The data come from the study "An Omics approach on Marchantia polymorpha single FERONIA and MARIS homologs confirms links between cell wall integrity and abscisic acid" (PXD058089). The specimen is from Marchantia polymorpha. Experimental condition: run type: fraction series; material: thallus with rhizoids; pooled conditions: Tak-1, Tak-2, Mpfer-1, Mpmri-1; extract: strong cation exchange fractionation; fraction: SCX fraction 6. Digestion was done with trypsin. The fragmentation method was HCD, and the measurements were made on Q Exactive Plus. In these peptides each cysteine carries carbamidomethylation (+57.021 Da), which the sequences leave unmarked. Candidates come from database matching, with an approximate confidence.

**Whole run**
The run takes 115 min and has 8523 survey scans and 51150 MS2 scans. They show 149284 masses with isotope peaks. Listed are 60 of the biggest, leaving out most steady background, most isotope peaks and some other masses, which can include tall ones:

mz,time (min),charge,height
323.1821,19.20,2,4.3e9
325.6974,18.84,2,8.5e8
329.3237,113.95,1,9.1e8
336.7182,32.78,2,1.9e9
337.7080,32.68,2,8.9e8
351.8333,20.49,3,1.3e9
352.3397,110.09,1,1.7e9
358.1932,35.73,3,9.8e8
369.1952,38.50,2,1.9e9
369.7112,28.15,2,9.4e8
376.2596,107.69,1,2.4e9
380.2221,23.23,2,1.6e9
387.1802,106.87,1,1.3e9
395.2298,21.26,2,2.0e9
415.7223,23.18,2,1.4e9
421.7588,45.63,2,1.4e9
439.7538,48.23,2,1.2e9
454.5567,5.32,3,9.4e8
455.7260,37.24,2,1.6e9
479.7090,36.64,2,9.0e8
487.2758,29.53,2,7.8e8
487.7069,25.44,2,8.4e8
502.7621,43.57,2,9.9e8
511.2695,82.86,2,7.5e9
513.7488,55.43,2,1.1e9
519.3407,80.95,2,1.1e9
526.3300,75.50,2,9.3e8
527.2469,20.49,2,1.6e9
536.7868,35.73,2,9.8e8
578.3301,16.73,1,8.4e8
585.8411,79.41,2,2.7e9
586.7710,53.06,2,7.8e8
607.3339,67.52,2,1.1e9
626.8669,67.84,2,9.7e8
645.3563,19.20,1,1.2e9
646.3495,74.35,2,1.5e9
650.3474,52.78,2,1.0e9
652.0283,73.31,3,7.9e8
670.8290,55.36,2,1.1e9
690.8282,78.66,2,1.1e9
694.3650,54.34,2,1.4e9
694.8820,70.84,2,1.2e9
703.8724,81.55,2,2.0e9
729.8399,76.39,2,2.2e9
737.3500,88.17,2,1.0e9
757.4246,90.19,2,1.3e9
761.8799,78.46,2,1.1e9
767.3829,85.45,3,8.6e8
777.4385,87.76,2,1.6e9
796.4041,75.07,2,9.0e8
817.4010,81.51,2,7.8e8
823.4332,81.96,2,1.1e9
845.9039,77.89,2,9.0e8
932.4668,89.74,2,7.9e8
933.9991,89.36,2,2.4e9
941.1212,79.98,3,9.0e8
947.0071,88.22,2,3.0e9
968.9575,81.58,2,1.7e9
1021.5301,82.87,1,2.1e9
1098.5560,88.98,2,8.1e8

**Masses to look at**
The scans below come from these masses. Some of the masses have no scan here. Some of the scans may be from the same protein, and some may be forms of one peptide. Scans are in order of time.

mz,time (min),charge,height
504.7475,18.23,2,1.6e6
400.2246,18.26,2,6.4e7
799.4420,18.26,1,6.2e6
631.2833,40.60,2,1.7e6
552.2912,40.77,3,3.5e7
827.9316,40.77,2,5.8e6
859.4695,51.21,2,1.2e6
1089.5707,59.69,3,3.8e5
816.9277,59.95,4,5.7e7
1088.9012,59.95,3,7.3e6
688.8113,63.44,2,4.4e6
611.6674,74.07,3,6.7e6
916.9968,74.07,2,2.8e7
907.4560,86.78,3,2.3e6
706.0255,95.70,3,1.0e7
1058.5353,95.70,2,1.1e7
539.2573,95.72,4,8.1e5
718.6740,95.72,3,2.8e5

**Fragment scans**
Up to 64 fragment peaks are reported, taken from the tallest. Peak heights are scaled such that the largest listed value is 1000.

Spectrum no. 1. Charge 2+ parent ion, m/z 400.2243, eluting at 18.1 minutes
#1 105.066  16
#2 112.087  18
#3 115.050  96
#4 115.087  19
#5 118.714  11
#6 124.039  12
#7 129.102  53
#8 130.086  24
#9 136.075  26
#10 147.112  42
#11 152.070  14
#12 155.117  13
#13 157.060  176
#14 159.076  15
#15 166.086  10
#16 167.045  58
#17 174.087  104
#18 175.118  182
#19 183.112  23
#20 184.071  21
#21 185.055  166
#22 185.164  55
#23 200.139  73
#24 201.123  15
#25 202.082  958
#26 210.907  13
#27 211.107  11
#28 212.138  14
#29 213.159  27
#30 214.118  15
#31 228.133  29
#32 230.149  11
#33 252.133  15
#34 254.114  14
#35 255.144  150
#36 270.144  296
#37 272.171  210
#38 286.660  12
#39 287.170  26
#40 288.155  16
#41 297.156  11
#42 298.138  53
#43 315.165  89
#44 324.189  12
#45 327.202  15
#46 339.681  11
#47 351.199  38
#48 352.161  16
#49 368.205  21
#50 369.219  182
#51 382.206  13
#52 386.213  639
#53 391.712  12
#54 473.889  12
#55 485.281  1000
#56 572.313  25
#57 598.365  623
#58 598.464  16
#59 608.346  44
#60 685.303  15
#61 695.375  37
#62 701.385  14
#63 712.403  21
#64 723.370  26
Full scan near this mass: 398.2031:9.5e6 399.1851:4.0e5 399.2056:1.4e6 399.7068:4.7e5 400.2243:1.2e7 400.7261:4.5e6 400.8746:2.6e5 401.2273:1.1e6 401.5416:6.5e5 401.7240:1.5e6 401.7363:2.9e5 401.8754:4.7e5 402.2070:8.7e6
Sequence: SNIVNPR (almost certain)
Source protein: MI domain-containing protein (MARPO_0154s0021, A0A2R6W4L9)
What each peak is:
y1: 175.118
y2: 272.171
y3: 386.213
y4: 485.281
y5: 598.365
y6: 712.403
b2: 202.082
b3: 315.165
y2-NH3: 255.144
y3-H2O: 368.205
y6-NH3: 695.375
b2-H2O: 184.071
b2-NH3: 185.055
b3-H2O: 297.156
b3-NH3: 298.138
a2: 174.087
a3: 287.170
prec-NH3²⁺: 391.712
int(IV-CO): 185.164
int(NI-CO): 200.139
int(IV): 213.159
int(VN): 214.118
int(NI): 228.133
int(NIV): 327.202
imm R-NH3: 112.087

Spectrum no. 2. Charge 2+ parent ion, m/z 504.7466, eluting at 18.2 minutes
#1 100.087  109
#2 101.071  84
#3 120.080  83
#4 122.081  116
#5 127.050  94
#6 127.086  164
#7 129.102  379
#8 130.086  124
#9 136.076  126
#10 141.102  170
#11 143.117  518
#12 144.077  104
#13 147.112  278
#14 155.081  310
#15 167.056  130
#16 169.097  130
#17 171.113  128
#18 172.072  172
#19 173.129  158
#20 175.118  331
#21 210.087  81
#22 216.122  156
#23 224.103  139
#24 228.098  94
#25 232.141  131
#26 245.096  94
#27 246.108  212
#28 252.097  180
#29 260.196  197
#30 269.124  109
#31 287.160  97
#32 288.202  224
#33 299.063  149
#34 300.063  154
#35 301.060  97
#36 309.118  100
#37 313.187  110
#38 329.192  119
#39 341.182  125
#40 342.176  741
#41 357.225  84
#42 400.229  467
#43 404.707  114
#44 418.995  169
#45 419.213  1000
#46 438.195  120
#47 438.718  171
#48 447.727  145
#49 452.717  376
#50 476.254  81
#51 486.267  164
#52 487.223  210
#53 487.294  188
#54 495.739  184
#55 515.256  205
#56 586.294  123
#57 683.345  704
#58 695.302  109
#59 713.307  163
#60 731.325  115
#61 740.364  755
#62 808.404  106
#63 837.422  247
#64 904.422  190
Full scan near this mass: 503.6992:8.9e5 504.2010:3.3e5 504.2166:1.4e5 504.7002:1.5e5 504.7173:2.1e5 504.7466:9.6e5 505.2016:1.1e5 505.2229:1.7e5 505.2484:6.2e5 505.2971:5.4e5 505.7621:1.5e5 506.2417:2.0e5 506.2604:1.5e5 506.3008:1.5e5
Sequence: NGPGPADAGPR (almost certain)
Source protein: MI domain-containing protein (MARPO_0154s0021, A0A2R6W4L9)
What each peak is:
y1: 175.118
y3: 329.192
y4: 400.229
y5: 515.256
y6: 586.294
y7: 683.345
y7²⁺: 342.176
y8: 740.364
y9: 837.422
y9²⁺: 419.213
y10²⁺: 447.727
b2: 172.072
b3: 269.124
y10-H2O²⁺: 438.718
b3-NH3: 252.097
b4-NH3: 309.118
a2: 144.077
prec-H2O²⁺: 495.739
int(GP-CO): 127.086
int(PA-CO): 141.102
int(GP): 155.081
int(PA): 169.097
int(PGPAD): 438.195

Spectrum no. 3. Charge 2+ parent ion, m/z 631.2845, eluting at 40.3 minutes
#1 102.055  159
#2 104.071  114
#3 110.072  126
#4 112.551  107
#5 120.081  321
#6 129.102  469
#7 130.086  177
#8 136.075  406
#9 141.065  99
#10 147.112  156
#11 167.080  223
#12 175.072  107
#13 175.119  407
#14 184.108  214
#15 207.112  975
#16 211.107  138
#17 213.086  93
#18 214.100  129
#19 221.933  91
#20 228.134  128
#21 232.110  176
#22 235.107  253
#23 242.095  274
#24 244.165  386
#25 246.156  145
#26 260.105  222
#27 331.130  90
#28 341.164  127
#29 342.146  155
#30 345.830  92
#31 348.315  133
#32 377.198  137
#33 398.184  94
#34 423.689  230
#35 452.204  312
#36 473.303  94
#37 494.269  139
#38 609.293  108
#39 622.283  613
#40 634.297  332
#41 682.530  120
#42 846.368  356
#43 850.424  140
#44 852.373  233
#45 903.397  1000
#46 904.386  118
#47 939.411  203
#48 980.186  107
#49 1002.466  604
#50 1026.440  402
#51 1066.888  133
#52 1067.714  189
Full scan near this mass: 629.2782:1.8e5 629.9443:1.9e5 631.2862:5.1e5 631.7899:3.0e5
Sequence: QMVGPDQEMAR (almost certain)
Source protein: MI domain-containing protein (MARPO_0154s0021, A0A2R6W4L9)
What each peak is:
y1: 175.119
y2: 246.156
y3: 377.198
y5: 634.297
y7: 846.368
y7²⁺: 423.689
y8: 903.397
y8²⁺: 452.204
y9: 1002.466
b2: 260.105
b2-H2O: 242.095
b3-H2O: 341.164
b3-NH3: 342.146
b4-H2O: 398.184
a2: 232.110
prec-H2O²⁺: 622.283
int(PD): 213.086
imm E: 102.055

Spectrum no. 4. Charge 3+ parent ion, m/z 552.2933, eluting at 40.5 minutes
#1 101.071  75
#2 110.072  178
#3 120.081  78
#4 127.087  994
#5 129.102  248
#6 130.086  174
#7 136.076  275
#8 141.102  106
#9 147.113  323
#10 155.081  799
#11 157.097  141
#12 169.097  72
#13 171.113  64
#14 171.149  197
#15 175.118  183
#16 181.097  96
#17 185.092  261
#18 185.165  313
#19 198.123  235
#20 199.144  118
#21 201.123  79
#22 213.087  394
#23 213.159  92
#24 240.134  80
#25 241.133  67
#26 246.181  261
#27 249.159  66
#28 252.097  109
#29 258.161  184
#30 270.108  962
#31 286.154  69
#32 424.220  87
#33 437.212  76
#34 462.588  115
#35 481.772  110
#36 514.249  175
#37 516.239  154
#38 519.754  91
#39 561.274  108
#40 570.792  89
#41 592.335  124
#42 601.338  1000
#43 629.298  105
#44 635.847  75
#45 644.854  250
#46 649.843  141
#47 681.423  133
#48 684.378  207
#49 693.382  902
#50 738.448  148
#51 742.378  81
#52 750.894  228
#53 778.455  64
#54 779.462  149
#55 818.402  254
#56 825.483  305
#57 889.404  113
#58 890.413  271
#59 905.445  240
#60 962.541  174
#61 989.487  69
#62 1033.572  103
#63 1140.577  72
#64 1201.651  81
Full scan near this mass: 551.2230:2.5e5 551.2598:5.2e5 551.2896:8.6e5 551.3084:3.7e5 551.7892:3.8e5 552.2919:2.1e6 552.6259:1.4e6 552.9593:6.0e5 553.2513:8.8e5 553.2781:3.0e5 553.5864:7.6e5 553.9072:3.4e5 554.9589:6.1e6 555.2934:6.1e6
Sequence: GPDPSPAAHSGPGPAIVK (highly likely)
Source protein: MI domain-containing protein (MARPO_0154s0021, A0A2R6W4L9)
What each peak is:
y1: 147.113
y2: 246.181
y7: 681.423
y8: 738.448
y9: 825.483
y10: 962.541
y10²⁺: 481.772
y11: 1033.572
y13²⁺: 601.338
y14²⁺: 644.854
y15²⁺: 693.382
y15³⁺: 462.588
y16²⁺: 750.894
b2: 155.081
b3: 270.108
y1-H2O: 129.102
y1-NH3: 130.086
y13-H2O²⁺: 592.335
y14-H2O²⁺: 635.847
y15-H2O²⁺: 684.378
y16-NH3²⁺: 742.378
b3-H2O: 252.097
a2: 127.087
int(PA-CO): 141.102
int(PS-CO): 157.097
int(PA): 169.097
int(PS): 185.092
int(IV-CO): 185.165
int(PD): 213.087
int(IV): 213.159
int(PAA): 240.134
int(PSPAA): 424.220
int(PSPAAH): 561.274
imm H: 110.072

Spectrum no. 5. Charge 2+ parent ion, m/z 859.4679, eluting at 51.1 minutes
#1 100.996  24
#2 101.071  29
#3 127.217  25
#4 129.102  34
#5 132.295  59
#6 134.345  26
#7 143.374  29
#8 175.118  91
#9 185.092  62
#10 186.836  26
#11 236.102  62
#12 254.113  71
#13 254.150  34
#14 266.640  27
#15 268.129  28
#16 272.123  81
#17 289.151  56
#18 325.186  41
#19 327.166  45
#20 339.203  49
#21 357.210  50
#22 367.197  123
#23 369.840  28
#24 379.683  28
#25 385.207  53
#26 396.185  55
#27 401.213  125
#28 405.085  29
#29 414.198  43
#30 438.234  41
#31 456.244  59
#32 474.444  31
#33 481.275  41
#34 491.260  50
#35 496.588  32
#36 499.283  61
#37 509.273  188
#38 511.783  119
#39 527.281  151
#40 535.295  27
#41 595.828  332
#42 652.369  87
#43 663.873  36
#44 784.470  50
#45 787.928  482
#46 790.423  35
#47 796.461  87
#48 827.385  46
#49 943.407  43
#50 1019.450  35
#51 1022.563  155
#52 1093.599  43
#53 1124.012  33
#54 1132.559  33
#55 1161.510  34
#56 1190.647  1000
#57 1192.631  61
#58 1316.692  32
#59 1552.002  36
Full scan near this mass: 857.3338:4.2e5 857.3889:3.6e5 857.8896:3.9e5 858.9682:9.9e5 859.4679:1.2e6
Sequence: AAPSSLPAPEPAKVPER as its M+1 isotope (almost certain)
Source protein: MI domain-containing protein (MARPO_0154s0021, A0A2R6W4L9)
What each peak is:
y1: 175.118
y3: 401.213
y7: 796.461
y9: 1022.563
y9²⁺: 511.783
y10: 1093.599
y11: 1190.647
y11²⁺: 595.828
y12²⁺: 652.369
y15²⁺: 787.928
b4: 327.166
b5: 414.198
b6: 527.281
b5-H2O: 396.185
b6-H2O: 509.273
a6: 499.283
int(PS): 185.092
int(PSS-H2O): 254.113
int(PSS): 272.123
int(PSSL): 385.207

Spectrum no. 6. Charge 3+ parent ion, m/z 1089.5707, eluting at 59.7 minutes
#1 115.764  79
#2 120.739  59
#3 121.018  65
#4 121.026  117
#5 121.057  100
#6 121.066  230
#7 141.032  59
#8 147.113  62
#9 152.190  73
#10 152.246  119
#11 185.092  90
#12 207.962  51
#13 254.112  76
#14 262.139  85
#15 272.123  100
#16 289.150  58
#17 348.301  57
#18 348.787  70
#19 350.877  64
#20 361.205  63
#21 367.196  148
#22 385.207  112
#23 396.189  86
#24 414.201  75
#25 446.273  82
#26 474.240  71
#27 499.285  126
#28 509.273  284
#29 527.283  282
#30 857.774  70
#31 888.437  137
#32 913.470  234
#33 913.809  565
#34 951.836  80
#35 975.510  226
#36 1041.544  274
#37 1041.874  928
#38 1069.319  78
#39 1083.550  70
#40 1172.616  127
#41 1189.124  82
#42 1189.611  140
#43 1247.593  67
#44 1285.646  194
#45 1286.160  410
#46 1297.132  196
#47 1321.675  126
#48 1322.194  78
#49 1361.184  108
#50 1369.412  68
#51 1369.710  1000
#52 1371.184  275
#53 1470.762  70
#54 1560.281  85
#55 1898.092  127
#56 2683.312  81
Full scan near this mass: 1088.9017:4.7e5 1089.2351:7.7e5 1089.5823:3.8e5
Sequence: AAPSSLPAPEPAKVPEREPPAAAAAPSSQQVDK as its M+2 isotope (highly likely)
Source protein: MI domain-containing protein (MARPO_0154s0021, A0A2R6W4L9)
What each peak is:
y1: 147.113
y2: 262.139
y3: 361.205
y8: 888.437
y23²⁺: 1172.616
y25²⁺: 1285.646
y27²⁺: 1369.710
y31³⁺: 1041.544
b5: 414.201
b6: 527.283
b25²⁺: 1189.124
y11-H2O: 1083.550
y27-NH3²⁺: 1361.184
b5-H2O: 396.189
b6-H2O: 509.273
a6: 499.285
int(PSS-H2O): 254.112
int(PSS): 272.123
int(PSSL): 385.207
y31³⁺ iso1: 1041.874

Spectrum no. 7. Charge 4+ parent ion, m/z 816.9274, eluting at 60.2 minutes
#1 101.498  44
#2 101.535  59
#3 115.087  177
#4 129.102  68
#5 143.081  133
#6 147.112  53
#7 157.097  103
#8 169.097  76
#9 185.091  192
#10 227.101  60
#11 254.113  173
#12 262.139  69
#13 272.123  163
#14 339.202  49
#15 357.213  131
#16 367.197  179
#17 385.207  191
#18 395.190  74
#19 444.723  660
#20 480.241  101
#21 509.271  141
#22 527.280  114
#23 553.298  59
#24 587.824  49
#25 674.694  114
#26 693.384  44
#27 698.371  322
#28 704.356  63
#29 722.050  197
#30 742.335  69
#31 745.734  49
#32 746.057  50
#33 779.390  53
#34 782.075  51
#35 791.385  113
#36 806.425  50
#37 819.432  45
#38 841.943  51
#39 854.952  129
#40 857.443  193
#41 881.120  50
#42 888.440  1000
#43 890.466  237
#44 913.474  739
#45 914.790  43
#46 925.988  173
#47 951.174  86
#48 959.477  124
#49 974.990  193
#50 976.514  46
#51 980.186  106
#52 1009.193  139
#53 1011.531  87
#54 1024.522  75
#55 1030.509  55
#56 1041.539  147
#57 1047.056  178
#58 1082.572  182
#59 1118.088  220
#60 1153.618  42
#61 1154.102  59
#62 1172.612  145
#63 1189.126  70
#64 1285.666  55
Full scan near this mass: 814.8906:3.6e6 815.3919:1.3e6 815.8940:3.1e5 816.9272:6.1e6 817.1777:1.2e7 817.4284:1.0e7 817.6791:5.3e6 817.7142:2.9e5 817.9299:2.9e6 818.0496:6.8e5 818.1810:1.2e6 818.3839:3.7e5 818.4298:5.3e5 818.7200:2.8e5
Sequence: AAPSSLPAPEPAKVPEREPPAAAAAPSSQQVDK (almost certain)
Source protein: MI domain-containing protein (MARPO_0154s0021, A0A2R6W4L9)
What each peak is:
y1: 147.112
y2: 262.139
y6: 704.356
y7: 791.385
y8: 888.440
y8²⁺: 444.723
y9: 959.477
y9²⁺: 480.241
y10: 1030.509
y19²⁺: 974.990
y20²⁺: 1024.522
y23³⁺: 782.075
y25²⁺: 1285.666
y25³⁺: 857.443
y26³⁺: 881.120
y27³⁺: 913.474
y28³⁺: 951.174
y29³⁺: 980.186
y30³⁺: 1009.193
y31³⁺: 1041.539
b2: 143.081
b6: 527.280
b20²⁺: 1011.531
b20³⁺: 674.694
b21²⁺: 1047.056
b21³⁺: 698.371
b22²⁺: 1082.572
b22³⁺: 722.050
b23²⁺: 1118.088
b23³⁺: 745.734
b24²⁺: 1153.618
b25²⁺: 1189.126
y1-H2O: 129.102
b6-H2O: 509.271
a2: 115.087
int(PS-CO): 157.097
int(AP): 169.097
int(PS): 185.091
int(PE): 227.101
int(PSS-H2O): 254.113
int(PSS): 272.123
int(PSSL): 385.207
int(PAPE): 395.190
int(PSSLPA): 553.298

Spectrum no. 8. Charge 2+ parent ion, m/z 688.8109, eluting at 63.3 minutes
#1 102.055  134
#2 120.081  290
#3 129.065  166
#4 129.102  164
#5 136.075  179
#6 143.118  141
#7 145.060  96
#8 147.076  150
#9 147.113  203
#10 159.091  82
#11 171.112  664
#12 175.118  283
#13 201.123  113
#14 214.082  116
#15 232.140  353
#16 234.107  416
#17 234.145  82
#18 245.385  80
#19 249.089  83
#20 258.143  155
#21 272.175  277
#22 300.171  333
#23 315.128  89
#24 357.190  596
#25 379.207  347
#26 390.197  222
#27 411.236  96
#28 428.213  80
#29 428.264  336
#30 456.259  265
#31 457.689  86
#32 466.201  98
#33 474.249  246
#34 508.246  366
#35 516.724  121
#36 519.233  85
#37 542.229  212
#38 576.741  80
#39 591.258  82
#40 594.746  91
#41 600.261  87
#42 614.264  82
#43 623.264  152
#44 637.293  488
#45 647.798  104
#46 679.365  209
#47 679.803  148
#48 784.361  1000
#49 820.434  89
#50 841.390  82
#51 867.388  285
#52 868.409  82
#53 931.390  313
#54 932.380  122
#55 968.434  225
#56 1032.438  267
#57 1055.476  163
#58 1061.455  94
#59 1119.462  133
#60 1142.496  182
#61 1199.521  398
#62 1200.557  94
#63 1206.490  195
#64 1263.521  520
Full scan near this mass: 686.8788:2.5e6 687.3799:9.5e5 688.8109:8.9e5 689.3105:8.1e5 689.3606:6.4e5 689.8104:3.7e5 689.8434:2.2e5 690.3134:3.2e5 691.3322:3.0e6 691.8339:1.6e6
Sequence: IGSSTM[Oxidation]FEEFGR (almost certain)
Source protein: MI domain-containing protein (MARPO_0154s0021, A0A2R6W4L9)
What each peak is:
y1: 175.118
y2: 232.140
y3: 379.207
y4: 508.246
y5: 637.293
y6: 784.361
y7: 931.390
y7²⁺: 466.201
y8: 1032.438
y8²⁺: 516.724
y9: 1119.462
y10: 1206.490
y11: 1263.521
b2: 171.112
b3: 258.143
y7-NH3²⁺: 457.689
y9-CH4SO: 1055.476
y10-H2O²⁺: 594.746
y11-CH4SO: 1199.521
y11-H2O²⁺: 623.264
b5-H2O: 428.213
a2: 143.118
prec-H2O²⁺: 679.803
int(GS): 145.060
int(TM[Oxidation]): 249.089
imm E: 102.055
imm F: 120.081

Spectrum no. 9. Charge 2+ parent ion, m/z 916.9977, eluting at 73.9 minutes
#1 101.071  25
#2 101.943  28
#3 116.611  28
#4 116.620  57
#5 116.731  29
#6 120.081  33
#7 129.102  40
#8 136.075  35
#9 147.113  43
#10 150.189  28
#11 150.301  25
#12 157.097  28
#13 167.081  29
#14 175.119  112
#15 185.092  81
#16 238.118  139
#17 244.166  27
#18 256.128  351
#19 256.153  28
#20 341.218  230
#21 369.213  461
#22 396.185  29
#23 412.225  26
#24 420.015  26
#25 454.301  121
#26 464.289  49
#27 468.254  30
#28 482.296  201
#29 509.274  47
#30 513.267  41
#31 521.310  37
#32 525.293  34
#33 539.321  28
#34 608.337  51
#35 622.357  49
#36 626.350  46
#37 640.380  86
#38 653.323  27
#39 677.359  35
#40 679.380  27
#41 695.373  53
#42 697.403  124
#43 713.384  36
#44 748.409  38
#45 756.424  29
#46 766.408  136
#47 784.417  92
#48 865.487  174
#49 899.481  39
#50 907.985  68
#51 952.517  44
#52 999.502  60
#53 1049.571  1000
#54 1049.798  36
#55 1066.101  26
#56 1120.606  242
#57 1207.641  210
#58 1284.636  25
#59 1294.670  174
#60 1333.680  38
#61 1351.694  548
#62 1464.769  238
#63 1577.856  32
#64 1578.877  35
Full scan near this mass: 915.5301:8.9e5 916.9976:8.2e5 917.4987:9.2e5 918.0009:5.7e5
Sequence: PSALLGSSAPSPAGPPSALR (almost certain)
Source protein: MI domain-containing protein (MARPO_0154s0021, A0A2R6W4L9)
What each peak is:
y1: 175.119
y6: 640.380
y7: 697.403
y9: 865.487
y10: 952.517
y11: 1049.571
y11²⁺: 525.293
y12: 1120.606
y13: 1207.641
y14: 1294.670
y15: 1351.694
y16: 1464.769
y17: 1577.856
b2: 185.092
b3: 256.128
b4: 369.213
b5: 482.296
b6: 539.321
b7: 626.350
b8: 713.384
b9: 784.417
y7-H2O: 679.380
y10-NH3²⁺: 468.254
y15-H2O: 1333.680
b2-H2O: 167.081
b3-H2O: 238.118
b5-H2O: 464.289
b6-H2O: 521.310
b7-H2O: 608.337
b8-H2O: 695.373
b9-H2O: 766.408
a2: 157.097
a4: 341.218
a5: 454.301
a9: 756.424
prec-H2O²⁺: 907.985

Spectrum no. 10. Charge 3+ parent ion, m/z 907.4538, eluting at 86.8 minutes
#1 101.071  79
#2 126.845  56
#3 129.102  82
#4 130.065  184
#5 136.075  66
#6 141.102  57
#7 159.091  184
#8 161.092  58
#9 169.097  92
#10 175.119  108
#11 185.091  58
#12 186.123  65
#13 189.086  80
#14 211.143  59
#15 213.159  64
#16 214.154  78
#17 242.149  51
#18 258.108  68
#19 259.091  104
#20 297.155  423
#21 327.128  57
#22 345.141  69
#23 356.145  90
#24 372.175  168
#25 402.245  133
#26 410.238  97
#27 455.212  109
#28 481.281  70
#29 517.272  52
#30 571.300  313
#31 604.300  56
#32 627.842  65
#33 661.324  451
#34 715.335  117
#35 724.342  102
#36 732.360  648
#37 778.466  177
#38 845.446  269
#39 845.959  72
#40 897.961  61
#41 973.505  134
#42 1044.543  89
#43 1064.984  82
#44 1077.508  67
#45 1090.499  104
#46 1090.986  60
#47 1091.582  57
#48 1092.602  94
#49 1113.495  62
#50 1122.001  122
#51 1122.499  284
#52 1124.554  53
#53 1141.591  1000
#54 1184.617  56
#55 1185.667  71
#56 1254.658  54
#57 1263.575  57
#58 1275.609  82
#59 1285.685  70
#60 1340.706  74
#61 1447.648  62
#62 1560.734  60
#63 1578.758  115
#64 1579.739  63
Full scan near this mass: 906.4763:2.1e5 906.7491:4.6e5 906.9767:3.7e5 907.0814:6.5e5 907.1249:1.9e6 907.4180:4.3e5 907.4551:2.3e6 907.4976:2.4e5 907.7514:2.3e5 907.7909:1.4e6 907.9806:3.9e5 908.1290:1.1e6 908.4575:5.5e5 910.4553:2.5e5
Sequence: EELLGYKDEWTTLPAQIAGSDVQR as its M+1 isotope (highly likely)
Source protein: MI domain-containing protein (MARPO_0154s0021, A0A2R6W4L9)
What each peak is:
y1: 175.119
y3: 402.245
y4: 517.272
y5: 604.300
y6: 661.324
y7: 732.360
y8: 845.446
y9: 973.505
y10: 1044.543
y11: 1141.591
y11²⁺: 571.300
y12²⁺: 627.842
b2: 259.091
b3: 372.175
b9: 1077.508
b10: 1263.575
b13: 1578.758
y7-NH3: 715.335
y11-NH3: 1124.554
b12-H2O²⁺: 724.342
int(PA-CO): 141.102
int(PA): 169.097
int(LP): 211.143
int(QI-CO): 214.154
int(QI): 242.149
int(PAQ): 297.155
int(LPAQ): 410.238
imm Q: 101.071
imm Y: 136.075
imm W: 159.091

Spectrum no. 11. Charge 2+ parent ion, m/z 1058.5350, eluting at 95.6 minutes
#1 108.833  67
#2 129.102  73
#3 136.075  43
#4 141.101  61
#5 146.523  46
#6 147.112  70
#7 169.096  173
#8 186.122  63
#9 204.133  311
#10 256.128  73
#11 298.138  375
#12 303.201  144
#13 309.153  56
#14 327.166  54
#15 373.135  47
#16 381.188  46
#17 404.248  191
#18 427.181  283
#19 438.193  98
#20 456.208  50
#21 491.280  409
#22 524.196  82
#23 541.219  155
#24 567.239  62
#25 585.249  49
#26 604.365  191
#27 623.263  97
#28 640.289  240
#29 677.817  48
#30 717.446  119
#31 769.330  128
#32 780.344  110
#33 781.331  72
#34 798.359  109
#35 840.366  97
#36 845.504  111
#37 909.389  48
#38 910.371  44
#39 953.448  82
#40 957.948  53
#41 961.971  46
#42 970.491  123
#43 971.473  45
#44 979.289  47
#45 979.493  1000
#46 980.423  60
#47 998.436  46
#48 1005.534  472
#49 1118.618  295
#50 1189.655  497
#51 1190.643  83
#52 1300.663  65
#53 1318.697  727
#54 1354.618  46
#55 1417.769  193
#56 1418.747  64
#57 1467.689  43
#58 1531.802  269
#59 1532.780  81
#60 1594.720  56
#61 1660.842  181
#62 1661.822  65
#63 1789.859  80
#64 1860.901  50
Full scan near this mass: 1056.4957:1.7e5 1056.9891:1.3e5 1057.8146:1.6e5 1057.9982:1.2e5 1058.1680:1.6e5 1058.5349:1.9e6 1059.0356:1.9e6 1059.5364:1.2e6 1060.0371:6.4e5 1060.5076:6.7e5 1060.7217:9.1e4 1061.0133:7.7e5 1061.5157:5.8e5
Sequence: SAPAEENVEALCQLLSTVGK (almost certain)
Source protein: MI domain-containing protein (MARPO_0154s0021, A0A2R6W4L9)
What each peak is:
y1: 147.112
y2: 204.133
y3: 303.201
y4: 404.248
y5: 491.280
y6: 604.365
y7: 717.446
y8: 845.504
y9: 1005.534
y10: 1118.618
y11: 1189.655
y12: 1318.697
y13: 1417.769
y14: 1531.802
y15: 1660.842
y18²⁺: 979.493
b3: 256.128
b4: 327.166
b5: 456.208
b6: 585.249
b8: 798.359
b10: 998.436
y1-H2O: 129.102
y2-H2O: 186.122
y18-H2O²⁺: 970.491
b4-H2O: 309.153
b5-H2O: 438.193
b6-H2O: 567.239
b8-H2O: 780.344
b8-NH3: 781.331
b9-H2O: 909.389
b9-NH3: 910.371
b10-H2O: 980.423
int(AP-CO): 141.101
int(AP): 169.096
int(PAE): 298.138
int(EEN): 373.135
int(PAEE): 427.181
int(PAEEN): 541.219
int(PAEENV): 640.289

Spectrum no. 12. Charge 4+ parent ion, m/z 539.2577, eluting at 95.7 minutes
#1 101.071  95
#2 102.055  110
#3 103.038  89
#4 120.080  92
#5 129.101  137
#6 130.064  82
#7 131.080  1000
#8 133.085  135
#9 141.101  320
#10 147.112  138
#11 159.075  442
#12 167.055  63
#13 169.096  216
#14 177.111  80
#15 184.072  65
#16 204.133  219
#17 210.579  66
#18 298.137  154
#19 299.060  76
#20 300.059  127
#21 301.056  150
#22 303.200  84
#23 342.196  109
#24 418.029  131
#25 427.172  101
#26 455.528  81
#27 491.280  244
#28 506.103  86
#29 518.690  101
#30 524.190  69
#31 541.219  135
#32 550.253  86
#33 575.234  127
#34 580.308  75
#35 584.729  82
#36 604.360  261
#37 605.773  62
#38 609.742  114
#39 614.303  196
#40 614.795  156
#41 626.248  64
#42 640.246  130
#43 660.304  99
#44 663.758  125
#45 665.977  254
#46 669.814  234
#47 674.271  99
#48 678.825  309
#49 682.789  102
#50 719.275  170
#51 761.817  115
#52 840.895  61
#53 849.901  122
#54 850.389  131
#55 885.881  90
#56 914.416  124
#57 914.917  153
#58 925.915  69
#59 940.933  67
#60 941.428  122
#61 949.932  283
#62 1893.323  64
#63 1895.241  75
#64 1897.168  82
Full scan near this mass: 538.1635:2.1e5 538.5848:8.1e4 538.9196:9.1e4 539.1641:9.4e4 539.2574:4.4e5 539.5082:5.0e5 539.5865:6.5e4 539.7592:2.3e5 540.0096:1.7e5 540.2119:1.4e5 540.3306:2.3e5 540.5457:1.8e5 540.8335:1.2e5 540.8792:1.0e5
Compared with scan 11, this peptide measures about 37.95 Da heavier. Shared peaks include scan 11's y1, y2, y3, y5 and y6.
Sequence: SAPAEENVEALCQLLSTVGK and a calcium ion in place of two protons (+37.947 Da), position not fixed by the fragments (highly likely)
Source protein: MI domain-containing protein (MARPO_0154s0021, A0A2R6W4L9)
What each peak is:
y1: 147.112
y2: 204.133
y3: 303.200
y5: 491.280
y6: 604.360
y12²⁺: 678.825
y15²⁺: 849.901
y16²⁺: 914.416
y17²⁺: 949.932
b2: 159.075
y1-H2O: 129.101
y12-H2O²⁺: 669.814
y15-H2O²⁺: 840.895
y17-H2O²⁺: 940.933
y17-NH3²⁺: 941.428
a2: 131.080
int(PAE): 298.137
int(PAEEN): 541.219
imm Q: 101.071
imm E: 102.055
y16²⁺ iso1: 914.917

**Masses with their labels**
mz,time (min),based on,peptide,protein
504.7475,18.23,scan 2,NGPGPADAGPR,MI domain-containing protein (A0A2R6W4L9)
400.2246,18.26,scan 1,SNIVNPR,MI domain-containing protein (A0A2R6W4L9)
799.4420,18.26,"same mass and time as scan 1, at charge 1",SNIVNPR,MI domain-containing protein (A0A2R6W4L9)
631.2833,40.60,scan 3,QMVGPDQEMAR,MI domain-containing protein (A0A2R6W4L9)
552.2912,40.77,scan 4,GPDPSPAAHSGPGPAIVK,MI domain-containing protein (A0A2R6W4L9)
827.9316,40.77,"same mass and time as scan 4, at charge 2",GPDPSPAAHSGPGPAIVK,MI domain-containing protein (A0A2R6W4L9)
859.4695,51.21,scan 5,AAPSSLPAPEPAKVPER as its M+1 isotope,MI domain-containing protein (A0A2R6W4L9)
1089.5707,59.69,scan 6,AAPSSLPAPEPAKVPEREPPAAAAAPSSQQVDK as its M+2 isotope,MI domain-containing protein (A0A2R6W4L9)
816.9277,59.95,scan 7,AAPSSLPAPEPAKVPEREPPAAAAAPSSQQVDK,MI domain-containing protein (A0A2R6W4L9)
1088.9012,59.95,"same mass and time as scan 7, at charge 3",AAPSSLPAPEPAKVPEREPPAAAAAPSSQQVDK,MI domain-containing protein (A0A2R6W4L9)
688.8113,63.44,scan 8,IGSSTM[Oxidation]FEEFGR,MI domain-containing protein (A0A2R6W4L9)
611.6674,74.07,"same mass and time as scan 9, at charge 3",PSALLGSSAPSPAGPPSALR,MI domain-containing protein (A0A2R6W4L9)
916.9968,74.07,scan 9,PSALLGSSAPSPAGPPSALR,MI domain-containing protein (A0A2R6W4L9)
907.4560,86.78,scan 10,EELLGYKDEWTTLPAQIAGSDVQR as its M+1 isotope,MI domain-containing protein (A0A2R6W4L9)
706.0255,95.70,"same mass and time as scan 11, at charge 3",SAPAEENVEALCQLLSTVGK,MI domain-containing protein (A0A2R6W4L9)
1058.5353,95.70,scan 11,SAPAEENVEALCQLLSTVGK,MI domain-containing protein (A0A2R6W4L9)
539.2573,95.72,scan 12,SAPAEENVEALCQLLSTVGK with a calcium ion in place of two protons (+37.947 Da) (unlocalised),MI domain-containing protein (A0A2R6W4L9)
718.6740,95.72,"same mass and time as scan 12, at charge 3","SAPAEENVEALCQLLSTVGK and a calcium ion in place of two protons (+37.947 Da), position not fixed by the fragments",MI domain-containing protein (A0A2R6W4L9)

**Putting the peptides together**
- Scans 1, 2, 3, 4, 5, 6, 7, 8, 9, 10, 11 and 12: 10 peptides of MI domain-containing protein (MARPO_0154s0021, A0A2R6W4L9). These scans cover residues 107-142, 210-227, 350-360, 406-425, 593-599 and 614-677 of its 868 residues.